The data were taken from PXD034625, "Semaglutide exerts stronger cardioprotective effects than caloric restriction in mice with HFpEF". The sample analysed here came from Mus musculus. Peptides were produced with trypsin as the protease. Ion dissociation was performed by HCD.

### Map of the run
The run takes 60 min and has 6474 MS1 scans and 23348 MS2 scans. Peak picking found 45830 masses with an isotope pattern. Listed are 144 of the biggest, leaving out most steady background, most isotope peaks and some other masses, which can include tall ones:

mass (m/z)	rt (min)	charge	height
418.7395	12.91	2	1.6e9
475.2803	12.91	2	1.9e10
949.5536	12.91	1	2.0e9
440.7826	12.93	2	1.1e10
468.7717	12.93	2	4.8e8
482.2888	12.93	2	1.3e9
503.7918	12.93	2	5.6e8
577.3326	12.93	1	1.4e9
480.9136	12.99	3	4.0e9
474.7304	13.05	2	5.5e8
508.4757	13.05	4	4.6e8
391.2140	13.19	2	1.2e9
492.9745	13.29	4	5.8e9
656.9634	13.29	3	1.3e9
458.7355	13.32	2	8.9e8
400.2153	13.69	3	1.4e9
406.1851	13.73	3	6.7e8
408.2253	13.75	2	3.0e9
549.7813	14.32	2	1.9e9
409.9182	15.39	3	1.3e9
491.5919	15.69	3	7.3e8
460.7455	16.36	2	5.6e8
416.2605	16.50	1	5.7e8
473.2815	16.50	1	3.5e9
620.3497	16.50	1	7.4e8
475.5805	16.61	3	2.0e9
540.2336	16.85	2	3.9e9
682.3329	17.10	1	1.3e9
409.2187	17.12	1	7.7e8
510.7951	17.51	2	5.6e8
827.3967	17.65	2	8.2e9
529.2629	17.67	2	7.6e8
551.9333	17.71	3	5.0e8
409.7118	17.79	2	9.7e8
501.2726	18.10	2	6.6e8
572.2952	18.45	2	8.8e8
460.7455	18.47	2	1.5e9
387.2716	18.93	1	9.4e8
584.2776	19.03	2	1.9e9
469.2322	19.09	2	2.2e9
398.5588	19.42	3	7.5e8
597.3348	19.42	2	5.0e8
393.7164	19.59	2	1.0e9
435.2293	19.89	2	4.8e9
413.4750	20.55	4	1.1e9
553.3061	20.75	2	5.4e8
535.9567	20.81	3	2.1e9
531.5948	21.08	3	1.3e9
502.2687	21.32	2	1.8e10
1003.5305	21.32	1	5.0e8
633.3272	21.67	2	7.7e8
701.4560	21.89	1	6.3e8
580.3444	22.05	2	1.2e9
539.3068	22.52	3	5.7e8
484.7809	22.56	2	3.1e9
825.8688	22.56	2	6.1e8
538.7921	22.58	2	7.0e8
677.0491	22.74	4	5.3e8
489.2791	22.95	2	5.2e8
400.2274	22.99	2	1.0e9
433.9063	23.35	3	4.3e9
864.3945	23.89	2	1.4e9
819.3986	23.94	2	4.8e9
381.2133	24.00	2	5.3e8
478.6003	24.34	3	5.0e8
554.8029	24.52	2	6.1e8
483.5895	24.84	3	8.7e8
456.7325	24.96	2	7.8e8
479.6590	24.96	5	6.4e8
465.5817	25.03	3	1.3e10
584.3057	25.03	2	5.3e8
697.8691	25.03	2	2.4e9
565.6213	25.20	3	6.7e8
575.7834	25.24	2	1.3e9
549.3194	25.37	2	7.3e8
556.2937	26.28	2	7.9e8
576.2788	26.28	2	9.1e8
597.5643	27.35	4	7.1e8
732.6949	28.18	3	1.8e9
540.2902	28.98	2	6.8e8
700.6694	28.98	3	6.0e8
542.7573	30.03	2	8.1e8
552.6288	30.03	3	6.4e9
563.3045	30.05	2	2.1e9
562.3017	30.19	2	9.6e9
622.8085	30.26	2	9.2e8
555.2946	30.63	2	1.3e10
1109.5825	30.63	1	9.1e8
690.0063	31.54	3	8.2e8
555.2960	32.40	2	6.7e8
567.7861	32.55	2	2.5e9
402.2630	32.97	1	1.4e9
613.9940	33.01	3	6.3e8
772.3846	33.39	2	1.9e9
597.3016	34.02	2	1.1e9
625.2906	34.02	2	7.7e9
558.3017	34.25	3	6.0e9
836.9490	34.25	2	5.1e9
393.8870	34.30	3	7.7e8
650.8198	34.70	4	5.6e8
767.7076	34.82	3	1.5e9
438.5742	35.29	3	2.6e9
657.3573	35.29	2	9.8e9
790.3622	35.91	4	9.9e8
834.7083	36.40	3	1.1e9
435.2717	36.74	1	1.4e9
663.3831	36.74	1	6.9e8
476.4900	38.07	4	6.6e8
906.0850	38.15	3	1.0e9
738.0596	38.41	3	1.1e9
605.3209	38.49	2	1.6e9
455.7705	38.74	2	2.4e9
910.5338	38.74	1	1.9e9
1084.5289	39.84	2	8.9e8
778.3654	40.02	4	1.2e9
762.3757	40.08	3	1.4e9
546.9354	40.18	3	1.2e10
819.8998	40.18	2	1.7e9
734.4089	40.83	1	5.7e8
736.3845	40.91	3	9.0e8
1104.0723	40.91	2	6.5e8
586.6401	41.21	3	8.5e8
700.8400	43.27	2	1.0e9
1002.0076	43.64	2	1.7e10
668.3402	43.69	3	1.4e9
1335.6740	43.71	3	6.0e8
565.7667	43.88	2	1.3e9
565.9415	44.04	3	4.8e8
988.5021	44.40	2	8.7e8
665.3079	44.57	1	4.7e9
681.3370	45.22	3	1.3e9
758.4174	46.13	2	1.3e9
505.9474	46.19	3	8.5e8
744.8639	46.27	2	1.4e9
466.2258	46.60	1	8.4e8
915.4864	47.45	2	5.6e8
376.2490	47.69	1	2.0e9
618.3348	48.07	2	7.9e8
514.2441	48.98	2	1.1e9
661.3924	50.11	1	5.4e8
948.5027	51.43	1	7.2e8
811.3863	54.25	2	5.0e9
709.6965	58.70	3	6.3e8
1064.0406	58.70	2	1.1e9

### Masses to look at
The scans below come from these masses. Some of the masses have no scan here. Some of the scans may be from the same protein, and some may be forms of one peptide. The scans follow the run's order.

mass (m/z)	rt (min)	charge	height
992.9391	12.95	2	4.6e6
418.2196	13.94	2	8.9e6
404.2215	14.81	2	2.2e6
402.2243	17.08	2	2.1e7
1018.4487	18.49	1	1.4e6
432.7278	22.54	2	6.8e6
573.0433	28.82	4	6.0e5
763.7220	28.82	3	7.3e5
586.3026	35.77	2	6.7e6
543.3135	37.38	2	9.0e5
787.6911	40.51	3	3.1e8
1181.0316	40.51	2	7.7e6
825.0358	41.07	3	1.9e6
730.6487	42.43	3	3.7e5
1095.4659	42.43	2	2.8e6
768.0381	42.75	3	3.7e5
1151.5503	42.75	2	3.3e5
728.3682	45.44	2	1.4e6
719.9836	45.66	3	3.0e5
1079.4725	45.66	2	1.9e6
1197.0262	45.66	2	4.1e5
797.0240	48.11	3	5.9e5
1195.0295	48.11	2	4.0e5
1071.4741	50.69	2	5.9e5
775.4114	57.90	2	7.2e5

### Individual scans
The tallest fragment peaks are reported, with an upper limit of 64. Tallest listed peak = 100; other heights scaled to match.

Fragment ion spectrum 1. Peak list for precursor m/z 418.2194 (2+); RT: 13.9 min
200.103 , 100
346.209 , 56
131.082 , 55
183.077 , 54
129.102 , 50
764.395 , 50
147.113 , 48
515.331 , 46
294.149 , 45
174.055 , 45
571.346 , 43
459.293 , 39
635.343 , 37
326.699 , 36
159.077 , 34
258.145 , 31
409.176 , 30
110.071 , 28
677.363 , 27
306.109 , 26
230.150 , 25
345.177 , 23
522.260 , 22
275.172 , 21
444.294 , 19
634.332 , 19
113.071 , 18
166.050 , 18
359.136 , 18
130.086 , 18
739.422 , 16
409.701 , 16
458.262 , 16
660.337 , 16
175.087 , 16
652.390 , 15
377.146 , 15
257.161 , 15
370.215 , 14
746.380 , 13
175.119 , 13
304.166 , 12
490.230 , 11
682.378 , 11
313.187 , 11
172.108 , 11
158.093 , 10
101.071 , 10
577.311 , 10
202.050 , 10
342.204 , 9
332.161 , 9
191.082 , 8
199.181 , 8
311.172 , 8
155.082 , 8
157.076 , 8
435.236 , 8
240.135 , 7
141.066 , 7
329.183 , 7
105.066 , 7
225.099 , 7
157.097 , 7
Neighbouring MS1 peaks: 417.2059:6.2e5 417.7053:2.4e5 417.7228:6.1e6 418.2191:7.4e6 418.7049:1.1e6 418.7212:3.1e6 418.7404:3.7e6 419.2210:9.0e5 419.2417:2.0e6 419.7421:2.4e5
Peak annotations: 147.113: y1 +K, 275.172: y2 +Q, 346.209: y3 +A, 459.293: y4 +I, 230.150: y4++, 677.363: y5 +W[Dioxidation], 764.395: y6 +S, 159.077: b2 +AS, 377.146: b3 +W[Dioxidation], 490.230: b4 +I, 129.102: y1-H2O, 130.086: y1-NH3, 257.161: y2-H2O, 258.145: y2-NH3, 329.183: y3-NH3, 660.337: y5-NH3, 746.380: y6-H2O, 141.066: b2-H2O, 359.136: b3-H2O, 131.082: a2, 313.187: int IAQ, 101.071: Imm-Q
Hits:
- ASW[Dioxidation]IAQK, probability 90%
From: Di-N-acetylchitobiase (Ctbs, Q8R242)

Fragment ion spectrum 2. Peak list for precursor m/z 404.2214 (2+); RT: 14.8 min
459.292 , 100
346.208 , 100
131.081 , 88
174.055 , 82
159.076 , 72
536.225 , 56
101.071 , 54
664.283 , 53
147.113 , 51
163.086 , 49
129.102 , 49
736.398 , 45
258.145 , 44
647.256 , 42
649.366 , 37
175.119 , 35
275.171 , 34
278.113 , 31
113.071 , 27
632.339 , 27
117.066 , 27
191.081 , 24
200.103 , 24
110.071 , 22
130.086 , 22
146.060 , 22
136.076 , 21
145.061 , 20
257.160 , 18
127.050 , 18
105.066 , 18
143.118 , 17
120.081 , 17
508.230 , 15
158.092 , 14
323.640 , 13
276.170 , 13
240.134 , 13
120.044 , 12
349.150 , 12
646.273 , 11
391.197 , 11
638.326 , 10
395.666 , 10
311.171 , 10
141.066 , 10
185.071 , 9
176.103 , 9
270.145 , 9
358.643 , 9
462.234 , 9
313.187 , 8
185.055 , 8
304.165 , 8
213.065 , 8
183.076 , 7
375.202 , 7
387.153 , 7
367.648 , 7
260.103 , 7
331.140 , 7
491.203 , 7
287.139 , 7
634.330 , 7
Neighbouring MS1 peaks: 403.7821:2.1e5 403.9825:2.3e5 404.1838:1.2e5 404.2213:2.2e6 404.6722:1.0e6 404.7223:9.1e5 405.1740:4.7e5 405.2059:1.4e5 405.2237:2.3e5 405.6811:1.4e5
Relative to scan 1, the neutral mass is about 28.00 Da lighter. Recurring here: scan 1's b2, y1, y2, y3 and y4. Shifted by that mass: that scan's b3 to 349.150, b4 to 462.234, y5 to 649.366, y6 to 736.398.
Peak annotations: 147.113: y1 +K, 275.171: y2 +Q, 346.208: y3 +A, 459.292: y4 +I, 649.366: y5 +W[Trp->Kynurenin], 736.398: y6 +S, 159.076: b2 +AS, 349.150: b3 +W[Trp->Kynurenin], 462.234: b4 +I, 129.102: y1-H2O, 130.086: y1-NH3, 257.160: y2-H2O, 258.145: y2-NH3, 632.339: y5-NH3, 141.066: b2-H2O, 331.140: b3-H2O, 131.081: a2, 200.103: int AQ, 260.103: int SW[Trp->Kynurenin]-H2O, 276.170: int W[Trp->Kynurenin]I-CO, 278.113: int SW[Trp->Kynurenin], 304.165: int W[Trp->Kynurenin]I, 313.187: int IAQ, 375.202: int W[Trp->Kynurenin]IA, 391.197: int SW[Trp->Kynurenin]I, 101.071: Imm-Q
Hits:
- ASW[Trp->Kynurenin]IAQK, probability 90%
From: Di-N-acetylchitobiase (Ctbs, Q8R242)

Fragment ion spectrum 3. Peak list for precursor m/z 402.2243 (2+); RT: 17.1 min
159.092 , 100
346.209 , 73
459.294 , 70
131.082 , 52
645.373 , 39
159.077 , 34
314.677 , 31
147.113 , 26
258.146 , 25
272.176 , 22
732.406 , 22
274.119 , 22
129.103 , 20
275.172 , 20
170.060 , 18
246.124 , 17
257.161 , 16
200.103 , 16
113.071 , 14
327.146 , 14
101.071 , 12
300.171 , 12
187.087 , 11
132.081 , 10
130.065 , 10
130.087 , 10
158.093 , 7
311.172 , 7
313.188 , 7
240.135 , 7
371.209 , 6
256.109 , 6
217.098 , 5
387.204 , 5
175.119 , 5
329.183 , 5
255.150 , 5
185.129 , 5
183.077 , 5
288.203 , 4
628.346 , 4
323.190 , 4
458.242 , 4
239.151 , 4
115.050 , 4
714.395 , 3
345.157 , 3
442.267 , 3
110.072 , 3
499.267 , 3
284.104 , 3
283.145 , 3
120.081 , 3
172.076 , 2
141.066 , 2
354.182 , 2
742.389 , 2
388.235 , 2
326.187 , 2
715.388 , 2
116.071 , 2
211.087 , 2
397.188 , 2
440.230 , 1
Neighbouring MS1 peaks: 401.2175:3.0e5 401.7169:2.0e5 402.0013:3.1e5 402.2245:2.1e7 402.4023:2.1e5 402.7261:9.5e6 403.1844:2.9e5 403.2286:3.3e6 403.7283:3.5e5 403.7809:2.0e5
Against scan 2, the neutral mass is about 3.99 Da lighter. The peaks in common include scan 2's b2, y1, y2, y3 and y4. Shifted by that mass: scan 2's b3 to 345.157, b4 to 458.242, y5 to 645.373, y6 to 732.406.
Peak annotations: 147.113: y1 +K, 275.172: y2 +Q, 346.209: y3 +A, 459.294: y4 +I, 645.373: y5 +W, 323.190: y5++, 732.406: y6 +S, 159.077: b2 +AS, 345.157: b3 +W, 458.242: b4 +I, 129.103: y1-H2O, 130.087: y1-NH3, 257.161: y2-H2O, 258.146: y2-NH3, 329.183: y3-NH3, 442.267: y4-NH3, 628.346: y5-NH3, 314.677: y5-NH3++, 714.395: y6-H2O, 141.066: b2-H2O, 327.146: b3-H2O, 440.230: b4-H2O, 131.082: a2, 185.129: int IA, 200.103: int AQ, 246.124: int SW-CO, 256.109: int SW-H2O, 272.176: int WI-CO, 274.119: int SW, 300.171: int WI, 313.188: int IAQ, 371.209: int WIA, 387.204: int SWI, 499.267: int WIAQ, 101.071: Imm-Q, 159.092: Imm-W
Hits:
- ASWIAQK, probability 99%
From: Di-N-acetylchitobiase (Ctbs, Q8R242)

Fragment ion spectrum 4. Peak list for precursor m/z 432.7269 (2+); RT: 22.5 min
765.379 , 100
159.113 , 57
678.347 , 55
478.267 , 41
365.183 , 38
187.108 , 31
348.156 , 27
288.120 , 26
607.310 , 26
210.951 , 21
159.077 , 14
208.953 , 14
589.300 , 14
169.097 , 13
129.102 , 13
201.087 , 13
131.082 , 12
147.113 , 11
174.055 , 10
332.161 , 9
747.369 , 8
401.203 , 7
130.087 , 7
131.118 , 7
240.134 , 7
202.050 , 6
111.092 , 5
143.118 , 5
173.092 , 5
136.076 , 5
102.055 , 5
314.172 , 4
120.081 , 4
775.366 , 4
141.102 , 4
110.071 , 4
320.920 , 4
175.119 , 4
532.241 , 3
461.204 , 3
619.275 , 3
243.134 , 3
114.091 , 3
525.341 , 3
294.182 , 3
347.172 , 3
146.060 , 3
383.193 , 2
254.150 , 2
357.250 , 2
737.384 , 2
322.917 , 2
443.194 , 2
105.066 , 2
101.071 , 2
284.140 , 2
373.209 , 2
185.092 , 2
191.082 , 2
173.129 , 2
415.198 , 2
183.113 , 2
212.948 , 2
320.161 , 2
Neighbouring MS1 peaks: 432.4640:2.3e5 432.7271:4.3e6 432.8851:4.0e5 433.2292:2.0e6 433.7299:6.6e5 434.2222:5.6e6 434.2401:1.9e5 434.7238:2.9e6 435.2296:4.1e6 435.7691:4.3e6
Peak annotations: 147.113: y1 +K, 365.183: y2 +W[Dioxidation], 478.267: y3 +I, 607.310: y4 +E, 678.347: y5 +A, 765.379: y6 +S, 383.193: y6++, 187.108: b2 +VS, 129.102: y1-H2O, 130.087: y1-NH3, 347.172: y2-H2O, 348.156: y2-NH3, 589.300: y4-H2O, 747.369: y6-H2O, 169.097: b2-H2O, 240.134: b3-H2O, 159.113: a2, 131.082: int SA-CO, 159.077: int SA, 173.092: int AE-CO, 201.087: int AE, 243.134: int EI, 288.120: int SAE, 314.172: int AEI, 332.161: int IW[Dioxidation], 401.203: int SAEI, 443.194: int EIW[Dioxidation]-H2O, 461.204: int EIW[Dioxidation], 532.241: int AEIW[Dioxidation], 102.055: Imm-E
Hits:
- VSAEIW[Dioxidation]K, probability 45%
- VSAELW[Dioxidation]K, probability 45%
From: Ig-like domain-containing protein (Q9DCD9)

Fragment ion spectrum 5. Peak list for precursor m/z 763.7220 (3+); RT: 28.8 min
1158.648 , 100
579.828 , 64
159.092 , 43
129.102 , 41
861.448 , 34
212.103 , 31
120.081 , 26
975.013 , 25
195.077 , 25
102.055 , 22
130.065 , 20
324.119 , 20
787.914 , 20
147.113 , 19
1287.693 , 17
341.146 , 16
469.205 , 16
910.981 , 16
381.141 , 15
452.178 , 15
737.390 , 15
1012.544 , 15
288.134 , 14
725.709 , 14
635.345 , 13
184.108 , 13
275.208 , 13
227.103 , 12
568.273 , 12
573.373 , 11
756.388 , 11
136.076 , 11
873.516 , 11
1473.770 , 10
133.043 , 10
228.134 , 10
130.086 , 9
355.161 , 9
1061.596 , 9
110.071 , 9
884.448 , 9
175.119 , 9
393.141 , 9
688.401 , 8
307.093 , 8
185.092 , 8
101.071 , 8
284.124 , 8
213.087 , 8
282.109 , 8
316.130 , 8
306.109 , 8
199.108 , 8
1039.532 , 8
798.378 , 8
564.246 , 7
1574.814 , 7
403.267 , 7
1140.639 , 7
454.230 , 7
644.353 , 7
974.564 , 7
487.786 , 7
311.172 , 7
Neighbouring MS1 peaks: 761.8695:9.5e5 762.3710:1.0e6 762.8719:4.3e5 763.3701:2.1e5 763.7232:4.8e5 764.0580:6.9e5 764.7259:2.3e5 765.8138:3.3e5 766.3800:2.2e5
Peak annotations: 147.113: y1 +K, 275.208: y2 +K, 403.267: y3 +Q, 573.373: y5 +AV, 688.401: y6 +D, 873.516: y8 +GK, 974.564: y9 +T, 487.786: y9++, 1061.596: y10 +S, 1158.648: y11 +P, 579.828: y11++, 1287.693: y12 +E, 644.353: y12++, 1473.770: y13 +W, 737.390: y13++, 1574.814: y14 +T, 787.914: y14++, 861.448: y15++ +F, 910.981: y16++ +V, 975.013: y18++ +GA, 1039.532: y19++ +E, 725.709: y20+++ +P, 212.103: b2 +NP, 341.146: b3 +E, 469.205: b5 +GA, 568.273: b6 +V, 129.102: y1-H2O, 130.086: y1-NH3, 1140.639: y11-H2O, 635.345: y12-H2O++, 195.077: b2-NH3, 324.119: b3-NH3, 381.141: b4-NH3, 452.178: b5-NH3, 798.378: b8-H2O, 184.108: a2, 185.092: int PS, 199.108: int PE-CO, 227.103: int PE, 228.134: int VQ, 284.124: int PEG, 288.134: int TW, 316.130: int WE, 355.161: int PEGA, 454.230: int PEGAV, 564.246: int FTWE, 101.071: Imm-Q, 102.055: Imm-E, 120.081: Imm-F, 159.092: Imm-W
Hits:
- NPEGAVFTWEPSTGKDAVQKK, probability 99%
From: Ig-like domain-containing protein (Q9DCD9)

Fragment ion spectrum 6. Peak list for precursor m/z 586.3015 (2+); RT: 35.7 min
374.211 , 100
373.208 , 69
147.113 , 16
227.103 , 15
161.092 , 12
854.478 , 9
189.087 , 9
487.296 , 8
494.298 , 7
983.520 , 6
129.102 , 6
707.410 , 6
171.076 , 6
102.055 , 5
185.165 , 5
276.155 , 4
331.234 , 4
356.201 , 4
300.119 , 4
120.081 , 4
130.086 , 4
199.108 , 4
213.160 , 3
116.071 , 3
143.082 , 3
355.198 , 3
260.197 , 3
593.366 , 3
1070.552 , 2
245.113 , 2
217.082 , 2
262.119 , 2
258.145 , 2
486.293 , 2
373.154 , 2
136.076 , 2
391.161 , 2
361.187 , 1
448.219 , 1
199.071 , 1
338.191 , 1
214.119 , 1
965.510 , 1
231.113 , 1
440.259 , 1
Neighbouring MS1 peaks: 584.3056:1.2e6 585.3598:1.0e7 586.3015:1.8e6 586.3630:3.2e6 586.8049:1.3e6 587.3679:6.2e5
Peak annotations: 147.113: y1 +K, 260.197: y2 +L, 331.234: y3 +A, 494.298: y4 +Y, 593.366: y5 +V, 707.410: y6 +N, 854.478: y7 +F, 983.520: y8 +E, 1070.552: y9 +S, 189.087: b2 +TS, 129.102: y1-H2O, 130.086: y1-NH3, 965.510: y8-H2O, 171.076: b2-H2O, 300.119: b3-H2O, 161.092: a2, 361.187: int FNV, 373.154: int EFN-H2O, 391.161: int EFN, 448.219: int NVYA, 102.055: Imm-E, 120.081: Imm-F, 136.076: Imm-Y
Hits:
- TSEFNVYALK, probability 99%
From: Platelet-derived growth factor receptor alpha (Pdgfra, P26618)

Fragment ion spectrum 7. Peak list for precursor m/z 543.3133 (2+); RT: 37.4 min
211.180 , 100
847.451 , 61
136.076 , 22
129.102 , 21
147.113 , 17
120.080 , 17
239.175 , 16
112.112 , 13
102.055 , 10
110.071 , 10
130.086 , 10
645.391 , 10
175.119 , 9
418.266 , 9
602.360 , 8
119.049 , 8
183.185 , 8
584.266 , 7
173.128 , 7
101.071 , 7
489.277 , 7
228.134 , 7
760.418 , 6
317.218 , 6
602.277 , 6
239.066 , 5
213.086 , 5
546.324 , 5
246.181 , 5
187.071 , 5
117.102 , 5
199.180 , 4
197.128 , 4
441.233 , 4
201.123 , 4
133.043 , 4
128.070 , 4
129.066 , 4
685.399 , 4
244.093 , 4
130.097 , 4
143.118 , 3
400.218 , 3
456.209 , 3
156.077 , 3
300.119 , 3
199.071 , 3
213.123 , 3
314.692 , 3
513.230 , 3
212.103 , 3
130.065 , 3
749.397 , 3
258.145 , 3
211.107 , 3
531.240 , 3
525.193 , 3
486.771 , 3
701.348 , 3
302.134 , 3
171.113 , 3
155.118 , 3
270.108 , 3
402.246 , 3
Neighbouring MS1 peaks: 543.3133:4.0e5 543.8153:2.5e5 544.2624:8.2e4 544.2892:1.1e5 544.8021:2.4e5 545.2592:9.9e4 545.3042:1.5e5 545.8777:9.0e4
Peak annotations: 147.113: y1 +K, 246.181: y2 +V, 317.218: y3 +A, 418.266: y4 +T, 546.324: y5 +Q, 645.391: y6 +V, 760.418: y7 +D, 847.451: y8 +S, 239.175: b2 +[Delta:H(2)C(2)]-LV, 441.233: b4 +SD, 129.102: y1-H2O, 130.086: y1-NH3, 112.112: a1, 211.180: a2, 143.118: int AV-CO, 171.113: int AV, 228.134: int VQ, 302.134: int VSD, 400.218: int VQTA, 101.071: Imm-Q
Hits:
- [Delta:H(2)C(2)]-LVSDVQTAVK, probability 75%
- something unlisted, probability 25%
From: Prosaposin (Psap, Q61207), if the peptide is right

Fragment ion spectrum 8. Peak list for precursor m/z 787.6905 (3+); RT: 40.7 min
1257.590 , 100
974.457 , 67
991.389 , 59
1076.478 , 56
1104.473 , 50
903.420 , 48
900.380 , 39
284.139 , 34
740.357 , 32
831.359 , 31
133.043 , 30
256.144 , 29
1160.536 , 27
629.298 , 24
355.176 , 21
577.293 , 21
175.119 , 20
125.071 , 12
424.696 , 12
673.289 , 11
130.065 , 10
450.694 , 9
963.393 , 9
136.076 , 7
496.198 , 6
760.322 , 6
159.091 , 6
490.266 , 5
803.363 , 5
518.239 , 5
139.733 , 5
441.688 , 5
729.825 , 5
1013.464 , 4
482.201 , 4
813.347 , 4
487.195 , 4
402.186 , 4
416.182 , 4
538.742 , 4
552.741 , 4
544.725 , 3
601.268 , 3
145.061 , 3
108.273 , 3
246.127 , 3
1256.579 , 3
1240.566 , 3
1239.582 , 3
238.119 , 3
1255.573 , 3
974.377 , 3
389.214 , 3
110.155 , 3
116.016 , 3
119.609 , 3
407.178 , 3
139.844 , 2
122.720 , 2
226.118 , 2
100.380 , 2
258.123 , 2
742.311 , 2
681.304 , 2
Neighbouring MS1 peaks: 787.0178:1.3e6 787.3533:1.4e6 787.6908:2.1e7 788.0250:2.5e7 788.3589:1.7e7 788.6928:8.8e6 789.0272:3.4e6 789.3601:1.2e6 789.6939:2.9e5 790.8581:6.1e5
Peak annotations: 175.119: y1 +R, 389.214: y3 +VD, 490.266: y4 +T, 577.293: y5 +S, 740.357: y6 +Y, 903.420: y7 +Y, 974.457: y8 +A, 1160.536: y9 +W, 1257.590: y10 +P, 629.298: y10++, 145.061: b2 +SG, 673.289: b7, 760.322: b8 +S, 831.359: b9 +A, 416.182: b9++, 991.389: b10 +C[Carbamidomethyl], 496.198: b10++, 1104.473: b11 +I, 552.741: b11++, 601.268: b12++ +P, 729.825: b14++ +WA, 1239.582: y10-H2O, 1240.566: y10-NH3, 742.311: b8-H2O, 813.347: b9-H2O, 407.178: b9-H2O++, 487.195: b10-H2O++, 803.363: a9, 963.393: a10, 1076.478: a11, 256.144: int PW-CO, 258.123: int WA, 284.139: int PW, 355.176: int PWA, 518.239: int PWAY, 681.304: int PWAYY, 133.043: Imm-C(cam), 136.076: Imm-Y, 159.091: Imm-W
Hits:
- SGAGREDSAC[Carbamidomethyl]IPWAYYSTVDR, probability 99%
From: Ceruloplasmin (Cp, Q61147)

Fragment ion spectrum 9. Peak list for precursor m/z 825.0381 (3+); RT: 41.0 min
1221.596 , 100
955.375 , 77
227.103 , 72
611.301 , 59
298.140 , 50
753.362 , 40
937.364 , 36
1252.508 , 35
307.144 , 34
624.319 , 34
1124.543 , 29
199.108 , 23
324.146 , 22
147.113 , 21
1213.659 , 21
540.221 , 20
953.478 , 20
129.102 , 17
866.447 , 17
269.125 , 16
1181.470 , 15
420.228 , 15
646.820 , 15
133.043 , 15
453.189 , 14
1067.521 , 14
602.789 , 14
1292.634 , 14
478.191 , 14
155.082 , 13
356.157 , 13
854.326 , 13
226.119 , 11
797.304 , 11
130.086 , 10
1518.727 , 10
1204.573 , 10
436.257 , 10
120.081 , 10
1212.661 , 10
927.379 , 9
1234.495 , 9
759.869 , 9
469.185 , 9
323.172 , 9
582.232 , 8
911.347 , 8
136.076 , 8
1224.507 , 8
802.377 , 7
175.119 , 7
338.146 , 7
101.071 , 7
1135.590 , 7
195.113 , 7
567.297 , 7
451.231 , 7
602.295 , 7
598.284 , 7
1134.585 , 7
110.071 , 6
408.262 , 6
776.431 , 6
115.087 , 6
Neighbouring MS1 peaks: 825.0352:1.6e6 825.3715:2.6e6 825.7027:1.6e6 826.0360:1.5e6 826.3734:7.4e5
Peak annotations: 147.113: y1 +K, 307.144: y2 +C[Carbamidomethyl], 420.228: y3 +L, 567.297: y4 +F, 624.319: y5 +G, 753.362: y6 +E, 866.447: y7 +I, 953.478: y8 +S, 1067.521: y9 +N, 1124.543: y10 +G, 1221.596: y11 +P, 611.301: y11++, 1292.634: y12 +A, 646.820: y12++, 1518.727: y14 +PE, 759.869: y14++, 324.146: b2 +WH, 453.189: b3 +E, 540.221: b4 +S, 797.304: b6 +PC[Carbamidomethyl], 854.326: b7 +G, 955.375: b8 +T, 478.191: b8++, 1181.470: b10 +PE, 1252.508: b11 +A, 129.102: y1-H2O, 130.086: y1-NH3, 1204.573: y11-NH3, 602.295: y11-H2O++, 602.789: y11-NH3++, 937.364: b8-H2O, 469.185: b8-H2O++, 582.232: b10-H2O++, 1234.495: b11-H2O, 927.379: a8, 1224.507: a11, 155.082: int PG, 199.108: int TP, 226.119: int APG, 227.103: int PE, 269.125: int PGN, 298.140: int PEA, 356.157: int PGNS, 598.284: int PGNSIE, 110.071: Imm-H, 120.081: Imm-F, 133.043: Imm-C(cam)
Hits:
- WHESPC[Carbamidomethyl]GTPEAPGNSIEGFLC[Carbamidomethyl]K, probability 98%
From: Complement component C1q receptor (Cd93, O89103)

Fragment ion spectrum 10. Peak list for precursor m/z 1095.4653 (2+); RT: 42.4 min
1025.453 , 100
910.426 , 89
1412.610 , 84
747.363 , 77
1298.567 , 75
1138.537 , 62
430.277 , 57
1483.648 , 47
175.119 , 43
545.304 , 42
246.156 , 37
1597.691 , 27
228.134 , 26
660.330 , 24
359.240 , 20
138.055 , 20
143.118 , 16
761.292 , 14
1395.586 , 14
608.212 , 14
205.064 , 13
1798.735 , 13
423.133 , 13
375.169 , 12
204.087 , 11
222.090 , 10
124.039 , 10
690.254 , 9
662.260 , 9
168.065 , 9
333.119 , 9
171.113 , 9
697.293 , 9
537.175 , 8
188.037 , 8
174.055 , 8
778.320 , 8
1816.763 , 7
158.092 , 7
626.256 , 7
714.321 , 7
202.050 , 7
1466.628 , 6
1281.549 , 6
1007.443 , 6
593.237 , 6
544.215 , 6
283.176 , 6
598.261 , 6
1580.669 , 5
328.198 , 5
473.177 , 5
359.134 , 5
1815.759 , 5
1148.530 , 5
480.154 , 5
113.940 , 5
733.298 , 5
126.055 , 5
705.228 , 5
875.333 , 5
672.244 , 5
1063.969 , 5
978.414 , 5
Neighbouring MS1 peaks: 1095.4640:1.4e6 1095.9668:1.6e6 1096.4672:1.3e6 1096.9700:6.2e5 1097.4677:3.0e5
Peak annotations: 175.119: y1 +R, 246.156: y2 +A, 359.240: y3 +L, 430.277: y4 +A, 545.304: y5 +D, 660.330: y6 +D, 747.363: y7 +S, 910.426: y8 +Y, 1025.453: y9 +D, 1138.537: y10 +L, 1298.567: y11 +C[Carbamidomethyl], 1412.610: y12 +N, 1483.648: y13 +A, 1597.691: y14 +N, 1815.759: y15 +W[Dioxidation], 171.113: b2 +GI, 228.134: b3 +G, 375.169: b4 +M[Oxidation], 593.237: b5 +W[Dioxidation], 778.320: b7 +NA, 158.092: y1-NH3, 1007.443: y9-H2O, 1281.549: y11-NH3, 1395.586: y12-NH3, 1466.628: y13-NH3, 1580.669: y14-NH3, 1798.735: y15-NH3, 690.254: b6-NH3, 714.321: b7-CH4SO, 761.292: b7-NH3, 875.333: b8-NH3, 143.118: a2, 205.064: int GM[Oxidation], 333.119: int W[Dioxidation]N, 423.133: int GM[Oxidation]W[Dioxidation], 480.154: int M[Oxidation]W[Dioxidation]N, 537.175: int GM[Oxidation]W[Dioxidation]N, 1816.763: y15 13C
Hits:
- GIGM[Oxidation]W[Dioxidation]NANC[Carbamidomethyl]LDYSDDALAR, probability 90%
From: Di-N-acetylchitobiase (Ctbs, Q8R242)

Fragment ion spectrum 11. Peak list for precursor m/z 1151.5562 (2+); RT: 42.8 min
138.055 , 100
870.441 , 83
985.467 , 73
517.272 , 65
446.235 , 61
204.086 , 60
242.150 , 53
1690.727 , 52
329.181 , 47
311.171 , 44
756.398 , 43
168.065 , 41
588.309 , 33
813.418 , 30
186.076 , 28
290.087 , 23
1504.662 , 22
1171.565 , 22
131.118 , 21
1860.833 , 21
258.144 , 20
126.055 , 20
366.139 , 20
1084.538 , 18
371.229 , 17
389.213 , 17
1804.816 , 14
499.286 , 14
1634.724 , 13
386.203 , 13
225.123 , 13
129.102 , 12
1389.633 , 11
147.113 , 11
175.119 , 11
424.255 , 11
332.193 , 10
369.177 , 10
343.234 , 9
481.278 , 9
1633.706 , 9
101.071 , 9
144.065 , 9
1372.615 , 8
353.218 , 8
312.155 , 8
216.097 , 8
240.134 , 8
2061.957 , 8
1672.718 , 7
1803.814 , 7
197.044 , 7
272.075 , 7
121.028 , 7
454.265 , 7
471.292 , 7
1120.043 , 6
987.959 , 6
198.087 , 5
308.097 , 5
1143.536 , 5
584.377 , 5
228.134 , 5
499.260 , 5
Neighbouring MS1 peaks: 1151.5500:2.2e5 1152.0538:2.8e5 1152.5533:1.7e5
Peak annotations: 147.113: y1 +K, 332.193: y3 +GQ, 389.213: y4 +G, 446.235: y5 +G, 517.272: y6 +A, 588.309: y7 +A, 756.398: y9 +PA, 813.418: y10 +G, 870.441: y11 +G, 985.467: y12 +D, 1084.538: y13 +V, 1171.565: y14 +S, 1389.633: y15 +W[Dioxidation], 1504.662: y16 +D, 1633.706: y17 +E, 1690.727: y18 +G, 1803.814: y19 +L, 1860.833: y20 +G, 242.150: b2 +IQ, 329.181: b3 +S, 499.286: b5 +LG, 129.102: y1-H2O, 258.144: y2-NH3, 1372.615: y15-NH3, 1672.718: y18-H2O, 225.123: b2-NH3, 311.171: b3-H2O, 312.155: b3-NH3, 424.255: b4-H2O, 481.278: b5-H2O, 471.292: a5, 198.087: int QS-H2O, 216.097: int QS, 228.134: int GLG, 240.134: int PAA, 371.229: int SLGL, 386.203: int QSLG, 101.071: Imm-Q, 1804.816: y19 13C
Hits:
- IQSLGLGEDW[Dioxidation]SVDGGPAAAGGGQK, probability 90%
From: Procollagen-lysine,2-oxoglutarate 5-dioxygenase 1 (Plod1, Q9R0E2)

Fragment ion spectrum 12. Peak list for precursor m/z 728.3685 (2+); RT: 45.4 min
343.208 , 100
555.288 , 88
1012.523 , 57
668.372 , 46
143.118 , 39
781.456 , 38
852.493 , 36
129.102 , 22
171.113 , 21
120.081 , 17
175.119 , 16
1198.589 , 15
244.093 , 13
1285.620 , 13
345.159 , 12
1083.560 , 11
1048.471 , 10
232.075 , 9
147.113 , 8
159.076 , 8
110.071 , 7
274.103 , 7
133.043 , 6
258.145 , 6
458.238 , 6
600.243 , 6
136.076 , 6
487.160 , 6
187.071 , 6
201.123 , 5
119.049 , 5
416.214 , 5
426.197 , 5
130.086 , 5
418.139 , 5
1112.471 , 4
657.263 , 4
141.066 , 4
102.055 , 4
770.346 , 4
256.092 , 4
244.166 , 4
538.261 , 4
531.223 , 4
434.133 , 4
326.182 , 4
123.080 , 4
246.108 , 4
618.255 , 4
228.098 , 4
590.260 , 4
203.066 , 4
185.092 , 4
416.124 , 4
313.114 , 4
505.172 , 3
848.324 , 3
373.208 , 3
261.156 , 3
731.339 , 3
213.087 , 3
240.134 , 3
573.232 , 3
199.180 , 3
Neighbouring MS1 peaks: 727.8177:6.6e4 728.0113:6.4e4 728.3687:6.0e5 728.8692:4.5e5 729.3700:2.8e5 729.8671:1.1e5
Peak annotations: 175.119: y1 +R, 343.208: y3 +PA, 458.238: y4 +D, 555.288: y5 +P, 668.372: y6 +L, 781.456: y7 +L, 852.493: y8 +A, 1012.523: y9 +C[Carbamidomethyl], 1083.560: y10 +A, 1198.589: y11 +N[Deamidated], 1285.620: y12 +S, 171.113: b2 +GL, 258.145: b3 +S, 326.182: y3-NH3, 538.261: y5-NH3, 240.134: b3-H2O, 426.197: b5-H2O, 657.263: b7-H2O, 770.346: b8-H2O, 143.118: a2, 159.076: int N[Deamidated]A-CO, 185.092: int PD-CO, 187.071: int N[Deamidated]A, 201.123: int LS, 203.066: int SN[Deamidated], 213.087: int PD, 232.075: int AC[Carbamidomethyl], 256.092: int SN[Deamidated]A-H2O, 274.103: int SN[Deamidated]A, 345.159: int C[Carbamidomethyl]AL, 418.139: int N[Deamidated]AC[Carbamidomethyl]A, 434.133: int SN[Deamidated]AC[Carbamidomethyl], 133.043: Imm-C(cam)
Hits:
- GLSN[Deamidated]AC[Carbamidomethyl]ALLPDPAR, probability 99%
From: Prosaposin (Psap, Q61207)

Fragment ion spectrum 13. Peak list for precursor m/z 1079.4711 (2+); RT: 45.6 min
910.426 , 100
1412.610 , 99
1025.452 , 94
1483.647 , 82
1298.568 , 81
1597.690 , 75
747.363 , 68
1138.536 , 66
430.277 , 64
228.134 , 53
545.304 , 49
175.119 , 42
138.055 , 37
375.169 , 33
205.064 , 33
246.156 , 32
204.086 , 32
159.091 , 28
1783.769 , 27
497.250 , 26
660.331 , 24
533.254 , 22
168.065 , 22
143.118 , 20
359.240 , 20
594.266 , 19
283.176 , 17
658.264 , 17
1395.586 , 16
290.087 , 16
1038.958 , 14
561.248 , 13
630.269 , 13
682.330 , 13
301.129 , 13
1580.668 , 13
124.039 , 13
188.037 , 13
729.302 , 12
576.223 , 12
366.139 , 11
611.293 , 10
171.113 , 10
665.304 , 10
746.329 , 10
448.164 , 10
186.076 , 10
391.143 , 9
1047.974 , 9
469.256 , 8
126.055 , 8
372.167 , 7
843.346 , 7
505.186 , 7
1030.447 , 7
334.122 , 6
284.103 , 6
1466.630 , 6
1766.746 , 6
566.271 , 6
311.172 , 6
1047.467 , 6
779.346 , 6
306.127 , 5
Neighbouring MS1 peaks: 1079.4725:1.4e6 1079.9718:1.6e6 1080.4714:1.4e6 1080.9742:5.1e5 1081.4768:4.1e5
Compared with scan 10, this peptide measures about 31.99 Da lighter. The peaks in common include scan 10's y7, y8, y9, y10, y11, y12, y13 and y14. Moved by the same mass: that scan's b5 to 561.248, b7 to 746.329, y15 to 1783.769.
Peak annotations: 175.119: y1 +R, 246.156: y2 +A, 359.240: y3 +L, 430.277: y4 +A, 545.304: y5 +D, 660.331: y6 +D, 747.363: y7 +S, 910.426: y8 +Y, 1025.452: y9 +D, 1138.536: y10 +L, 1298.568: y11 +C[Carbamidomethyl], 1412.610: y12 +N, 1483.647: y13 +A, 1597.690: y14 +N, 1783.769: y15 +W, 171.113: b2 +GI, 228.134: b3 +G, 375.169: b4 +M[Oxidation], 561.248: b5 +W, 746.329: b7 +NA, 1395.586: y12-NH3, 1466.630: y13-NH3, 1580.668: y14-NH3, 1766.746: y15-NH3, 311.172: b4-CH4SO, 497.250: b5-CH4SO, 611.293: b6-CH4SO, 658.264: b6-NH3, 682.330: b7-CH4SO, 729.302: b7-NH3, 843.346: b8-NH3, 143.118: a2, 533.254: a5, 1047.467: precursor-CH4SO++, 205.064: int GM[Oxidation], 301.129: int WN, 306.127: int M[Oxidation]W-CO, 334.122: int M[Oxidation]W, 372.167: int WNA, 391.143: int GM[Oxidation]W, 448.164: int M[Oxidation]WN, 505.186: int GM[Oxidation]WN, 159.091: Imm-W, 1047.974: precursor-CH4SO++ 13C
Hits:
- GIGM[Oxidation]WNANC[Carbamidomethyl]LDYSDDALAR, probability 99%
From: Di-N-acetylchitobiase (Ctbs, Q8R242)

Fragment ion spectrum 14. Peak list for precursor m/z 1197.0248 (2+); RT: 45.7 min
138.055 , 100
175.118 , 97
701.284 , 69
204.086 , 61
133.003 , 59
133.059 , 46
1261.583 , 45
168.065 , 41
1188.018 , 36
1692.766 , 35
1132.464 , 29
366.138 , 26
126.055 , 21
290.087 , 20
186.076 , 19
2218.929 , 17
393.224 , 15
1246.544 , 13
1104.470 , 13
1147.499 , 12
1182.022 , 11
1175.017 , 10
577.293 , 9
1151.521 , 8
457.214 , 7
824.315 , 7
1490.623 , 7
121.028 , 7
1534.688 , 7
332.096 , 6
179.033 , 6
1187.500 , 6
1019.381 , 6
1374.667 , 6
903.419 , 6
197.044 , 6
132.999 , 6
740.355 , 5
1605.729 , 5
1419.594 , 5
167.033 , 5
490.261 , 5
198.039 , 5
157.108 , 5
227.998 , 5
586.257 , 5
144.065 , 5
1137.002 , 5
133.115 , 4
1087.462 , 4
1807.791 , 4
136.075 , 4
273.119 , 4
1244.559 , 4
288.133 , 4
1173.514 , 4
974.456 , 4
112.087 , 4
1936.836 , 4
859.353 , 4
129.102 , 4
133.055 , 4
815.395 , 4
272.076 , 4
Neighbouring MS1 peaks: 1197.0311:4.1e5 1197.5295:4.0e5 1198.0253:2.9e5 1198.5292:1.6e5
Peak annotations: 175.118: y1 +R, 490.261: y4 +TVD, 577.293: y5 +S, 740.355: y6 +Y, 903.419: y7 +Y, 974.456: y8 +A, 273.119: b4, 1104.470: b11, 1419.594: b13 +PW[Dioxidation], 1490.623: b14 +A, 2218.929: b20, 157.108: y1-H2O, 1188.018: precursor-H2O++, 112.087: Imm-R-NH3, 136.075: Imm-Y
Hits:
- SGAGREDSAC[Carbamidomethyl]IPW[Dioxidation]AYYSTVDR, probability 40%
- something unlisted, probability 60%
From: Ceruloplasmin (Cp, Q61147), if the peptide is right

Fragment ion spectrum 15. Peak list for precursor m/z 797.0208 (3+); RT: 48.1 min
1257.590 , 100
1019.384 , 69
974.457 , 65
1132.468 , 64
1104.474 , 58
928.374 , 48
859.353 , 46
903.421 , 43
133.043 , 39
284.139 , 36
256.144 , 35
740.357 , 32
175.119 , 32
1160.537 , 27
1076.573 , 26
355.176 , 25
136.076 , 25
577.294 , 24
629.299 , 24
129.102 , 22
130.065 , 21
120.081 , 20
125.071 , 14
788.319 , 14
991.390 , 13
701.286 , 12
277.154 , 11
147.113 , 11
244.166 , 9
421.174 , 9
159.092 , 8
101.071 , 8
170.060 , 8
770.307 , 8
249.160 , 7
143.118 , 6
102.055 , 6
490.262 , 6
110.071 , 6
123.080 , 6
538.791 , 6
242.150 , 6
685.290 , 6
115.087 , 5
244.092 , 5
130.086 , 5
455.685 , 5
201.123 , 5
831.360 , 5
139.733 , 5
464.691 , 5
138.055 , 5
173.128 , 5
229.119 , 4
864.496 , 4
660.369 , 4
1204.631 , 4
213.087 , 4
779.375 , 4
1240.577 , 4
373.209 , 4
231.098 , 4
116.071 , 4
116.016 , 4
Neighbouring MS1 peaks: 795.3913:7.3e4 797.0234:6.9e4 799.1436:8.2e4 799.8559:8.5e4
Peak annotations: 175.119: y1 +R, 490.262: y4 +TVD, 577.294: y5 +S, 740.357: y6 +Y, 903.421: y7 +Y, 974.457: y8 +A, 1160.537: y9 +W, 1257.590: y10 +P, 629.299: y10++, 244.092: b3 +[Formyl]-SGA, 701.286: b7, 788.319: b8 +S, 859.353: b9 +A, 1019.384: b10 +C[Carbamidomethyl], 1132.468: b11 +I, 770.307: b8-H2O, 421.174: b9-H2O++, 831.360: a9, 991.390: a10, 1104.474: a11, 173.128: int TV-CO, 201.123: int TV, 256.144: int PW-CO, 284.139: int PW, 355.176: int PWA, 102.055: Imm-E, 133.043: Imm-C(cam), 136.076: Imm-Y, 159.092: Imm-W
Hits:
- [Formyl]-SGAGREDSAC[Carbamidomethyl]IPWAYYSTVDR, probability 45%
- S[Formyl]GAGREDSAC[Carbamidomethyl]IPWAYYSTVDR, probability 35%
- something unlisted, probability 20%
From: Ceruloplasmin (Cp, Q61147), if the peptide is right

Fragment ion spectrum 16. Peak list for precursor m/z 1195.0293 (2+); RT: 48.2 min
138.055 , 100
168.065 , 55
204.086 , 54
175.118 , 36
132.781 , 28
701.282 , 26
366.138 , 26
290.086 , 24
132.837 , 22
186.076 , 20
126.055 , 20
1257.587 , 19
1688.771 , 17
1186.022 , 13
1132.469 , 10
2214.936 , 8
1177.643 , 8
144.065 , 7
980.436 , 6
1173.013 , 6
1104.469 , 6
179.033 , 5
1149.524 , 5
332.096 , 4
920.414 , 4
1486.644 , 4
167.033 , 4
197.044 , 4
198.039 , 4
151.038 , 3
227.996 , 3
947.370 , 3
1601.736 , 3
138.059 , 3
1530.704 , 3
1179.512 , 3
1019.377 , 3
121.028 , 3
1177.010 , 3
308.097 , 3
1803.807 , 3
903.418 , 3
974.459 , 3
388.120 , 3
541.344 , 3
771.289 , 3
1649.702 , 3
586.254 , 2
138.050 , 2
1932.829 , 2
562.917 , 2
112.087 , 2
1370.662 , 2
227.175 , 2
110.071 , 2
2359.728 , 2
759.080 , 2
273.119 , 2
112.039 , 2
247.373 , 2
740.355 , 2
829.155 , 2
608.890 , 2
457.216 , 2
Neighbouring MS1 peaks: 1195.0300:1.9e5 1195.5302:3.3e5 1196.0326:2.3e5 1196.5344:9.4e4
Compared with scan 8, this peptide measures about 27.99 Da heavier. Shared peaks include that scan's y1, y6, y7, y8 and y10. Moved by the same mass: scan 8's b7 to 701.282, b10 to 1019.377, b11 to 1132.469.
Peak annotations: 175.118: y1 +R, 740.355: y6, 903.418: y7 +Y, 974.459: y8 +A, 1257.587: y10 +PW, 1370.662: y11 +I, 1530.704: y12 +C[Carbamidomethyl], 1601.736: y13 +A, 1688.771: y14 +S, 1803.807: y15 +D, 1932.829: y16 +E, 457.216: b5, 586.254: b6 +E, 701.282: b7 +D, 1019.377: b10 +SAC[Carbamidomethyl], 1132.469: b11 +I, 1486.644: b14 +PWA, 1649.702: b15 +Y, 2214.936: b20, 273.119: y2-NH3, 771.289: b8-NH3, 1104.469: a11, 1186.022: precursor-H2O++, 112.087: Imm-R-NH3
Hits:
- [Formyl]-SGAGREDSAC[Carbamidomethyl]IPWAYYSTVDR, probability 60%
- S[Formyl]GAGREDSAC[Carbamidomethyl]IPWAYYSTVDR, probability 25%
- something unlisted, probability 15%
From: Ceruloplasmin (Cp, Q61147)

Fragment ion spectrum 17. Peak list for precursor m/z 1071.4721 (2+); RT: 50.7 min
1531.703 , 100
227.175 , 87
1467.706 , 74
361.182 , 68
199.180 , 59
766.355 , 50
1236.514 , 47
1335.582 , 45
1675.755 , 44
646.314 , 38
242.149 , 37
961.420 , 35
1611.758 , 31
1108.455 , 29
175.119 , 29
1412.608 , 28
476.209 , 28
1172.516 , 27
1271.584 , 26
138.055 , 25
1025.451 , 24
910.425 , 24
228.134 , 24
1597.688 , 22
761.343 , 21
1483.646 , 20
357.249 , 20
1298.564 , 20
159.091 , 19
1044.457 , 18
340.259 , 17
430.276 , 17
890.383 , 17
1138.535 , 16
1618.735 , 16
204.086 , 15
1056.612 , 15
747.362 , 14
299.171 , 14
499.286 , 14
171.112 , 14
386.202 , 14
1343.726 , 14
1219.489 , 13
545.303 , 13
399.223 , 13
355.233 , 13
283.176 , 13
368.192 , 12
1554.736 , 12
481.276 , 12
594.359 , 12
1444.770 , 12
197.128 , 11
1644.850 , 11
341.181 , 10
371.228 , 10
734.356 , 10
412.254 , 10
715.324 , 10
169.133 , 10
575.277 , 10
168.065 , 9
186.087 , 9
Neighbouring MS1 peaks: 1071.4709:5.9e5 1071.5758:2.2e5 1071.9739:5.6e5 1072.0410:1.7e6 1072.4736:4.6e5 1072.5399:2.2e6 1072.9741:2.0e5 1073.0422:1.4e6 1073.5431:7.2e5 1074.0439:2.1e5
Against scan 13, the neutral mass is about 16.00 Da lighter. Shared peaks include that scan's y7, y8, y9, y10, y11, y12, y13 and y14.
Peak annotations: 175.119: y1 +R, 430.276: y4 +ALA, 545.303: y5 +D, 747.362: y7 +SD, 910.425: y8 +Y, 1025.451: y9 +D, 1138.535: y10 +L, 1298.564: y11 +C[Carbamidomethyl], 1412.608: y12 +N, 1483.646: y13 +A, 1597.688: y14 +N, 171.112: b2 +GI, 228.134: b3 +G, 159.091: Imm-W
Hits:
- GIGMWNANC[Carbamidomethyl]LDYSDDALAR, probability 99%
From: Di-N-acetylchitobiase (Ctbs, Q8R242)
Probable second peptide in the scan: IILQGSPVVQM[Oxidation]AEDAVDGER [z=2] - 227.175: b2, 340.259: b3, 361.182: y3, 476.209: y4, 575.277: y5, 646.314: y6, 761.343: y7, 890.383: y8, 961.420: y9, 1108.455: y10, 1236.514: y11, 1335.582: y12, 1531.703: y14, 1618.735: y15, 1675.755: y16

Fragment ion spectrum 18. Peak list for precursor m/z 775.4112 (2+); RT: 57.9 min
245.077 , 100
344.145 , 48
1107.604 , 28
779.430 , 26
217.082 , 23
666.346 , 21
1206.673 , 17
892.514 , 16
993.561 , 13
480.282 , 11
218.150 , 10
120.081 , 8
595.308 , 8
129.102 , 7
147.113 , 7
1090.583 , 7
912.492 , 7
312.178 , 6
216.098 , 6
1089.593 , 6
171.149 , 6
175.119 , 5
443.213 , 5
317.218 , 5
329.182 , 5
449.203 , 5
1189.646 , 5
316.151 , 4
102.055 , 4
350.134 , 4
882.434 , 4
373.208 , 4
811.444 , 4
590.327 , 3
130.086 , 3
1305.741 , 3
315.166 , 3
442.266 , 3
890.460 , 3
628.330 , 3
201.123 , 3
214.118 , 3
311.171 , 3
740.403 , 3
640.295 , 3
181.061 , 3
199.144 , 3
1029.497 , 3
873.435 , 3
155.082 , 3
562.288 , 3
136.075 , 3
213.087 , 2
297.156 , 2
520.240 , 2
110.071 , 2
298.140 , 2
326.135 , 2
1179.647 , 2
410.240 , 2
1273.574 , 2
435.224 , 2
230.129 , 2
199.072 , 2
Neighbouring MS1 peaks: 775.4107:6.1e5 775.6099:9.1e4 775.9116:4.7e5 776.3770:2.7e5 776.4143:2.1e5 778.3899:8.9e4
Peak annotations: 147.113: y1 +K, 218.150: y2 +A, 317.218: y3 +V, 480.282: y4 +Y, 595.308: y5 +D, 666.346: y6 +A, 779.430: y7 +I, 892.514: y8 +L, 993.561: y9 +T, 1107.604: y10 +N, 1206.673: y11 +V, 1305.741: y12 +V, 245.077: b2 +DE, 344.145: b3 +V, 443.213: b4 +V, 129.102: y1-H2O, 130.086: y1-NH3, 201.123: y2-NH3, 1089.593: y10-H2O, 1090.583: y10-NH3, 1189.646: y11-NH3, 326.135: b3-H2O, 640.295: b6-H2O, 217.082: a2, 316.151: a3, 171.149: int VV-CO, 199.144: int VV, 214.118: int VN, 216.098: int NT, 297.156: int VNT-H2O, 311.171: int NTL-H2O, 315.166: int VNT, 329.182: int NTL, 350.134: int ADY, 442.266: int NTLI, 449.203: int ADYV, 102.055: Imm-E, 136.075: Imm-Y
Hits:
- DEVVNTLIADYVAK, probability 99%
From: Collectin-10 (Colec10, Q8CF98)

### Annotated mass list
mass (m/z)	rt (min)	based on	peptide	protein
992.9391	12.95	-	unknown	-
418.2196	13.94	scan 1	ASW[Dioxidation]IAQK	Ctbs
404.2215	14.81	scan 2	ASW[Trp->Kynurenin]IAQK	Ctbs
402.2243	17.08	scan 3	ASWIAQK	Ctbs
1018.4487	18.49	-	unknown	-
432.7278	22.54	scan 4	VSAEIW[Dioxidation]K (I or L uncertain)	Ig-like domain-containing protein (Q9DCD9)
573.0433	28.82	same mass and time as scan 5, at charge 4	NPEGAVFTWEPSTGKDAVQKK	Ig-like domain-containing protein (Q9DCD9)
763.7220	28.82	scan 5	NPEGAVFTWEPSTGKDAVQKK	Ig-like domain-containing protein (Q9DCD9)
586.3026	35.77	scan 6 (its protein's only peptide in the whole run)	TSEFNVYALK	Pdgfra (rests on one peptide)
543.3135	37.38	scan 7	[Delta:H(2)C(2)]-LVSDVQTAVK (uncertain)	Psap, if the peptide is right
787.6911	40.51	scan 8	SGAGREDSAC[Carbamidomethyl]IPWAYYSTVDR	Cp
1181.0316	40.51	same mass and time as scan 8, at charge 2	SGAGREDSAC[Carbamidomethyl]IPWAYYSTVDR	Cp
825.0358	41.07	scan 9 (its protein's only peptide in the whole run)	WHESPC[Carbamidomethyl]GTPEAPGNSIEGFLC[Carbamidomethyl]K	Cd93 (rests on one peptide)
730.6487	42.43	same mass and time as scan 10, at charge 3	GIGM[Oxidation]W[Dioxidation]NANC[Carbamidomethyl]LDYSDDALAR	Ctbs
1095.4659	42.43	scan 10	GIGM[Oxidation]W[Dioxidation]NANC[Carbamidomethyl]LDYSDDALAR	Ctbs
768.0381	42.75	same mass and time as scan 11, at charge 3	IQSLGLGEDW[Dioxidation]SVDGGPAAAGGGQK	Plod1
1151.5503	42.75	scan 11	IQSLGLGEDW[Dioxidation]SVDGGPAAAGGGQK	Plod1
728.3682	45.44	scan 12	GLSN[Deamidated]AC[Carbamidomethyl]ALLPDPAR	Psap
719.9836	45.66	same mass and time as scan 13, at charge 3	GIGM[Oxidation]WNANC[Carbamidomethyl]LDYSDDALAR	Ctbs
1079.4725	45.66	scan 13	GIGM[Oxidation]WNANC[Carbamidomethyl]LDYSDDALAR	Ctbs
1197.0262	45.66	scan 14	SGAGREDSAC[Carbamidomethyl]IPW[Dioxidation]AYYSTVDR (only a guess)	Cp, if the peptide is right
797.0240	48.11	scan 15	[Formyl]-SGAGREDSAC[Carbamidomethyl]IPWAYYSTVDR (only a guess)	Cp, if the peptide is right
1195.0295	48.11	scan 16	[Formyl]-SGAGREDSAC[Carbamidomethyl]IPWAYYSTVDR (site uncertain)	Cp
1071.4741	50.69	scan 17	GIGMWNANC[Carbamidomethyl]LDYSDDALAR	Ctbs
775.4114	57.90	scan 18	DEVVNTLIADYVAK	Colec10

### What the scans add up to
- Scans 1, 2, 3, 10, 13 and 17: 2 peptides of Di-N-acetylchitobiase (Ctbs, Q8R242). These scans cover residues 104-110 and 334-352 of its 366 residues.
- Scans 4 and 5: 2 peptides of Ig-like domain-containing protein (Q9DCD9). These scans cover residues 227-247 and 373-379 of its 426 residues.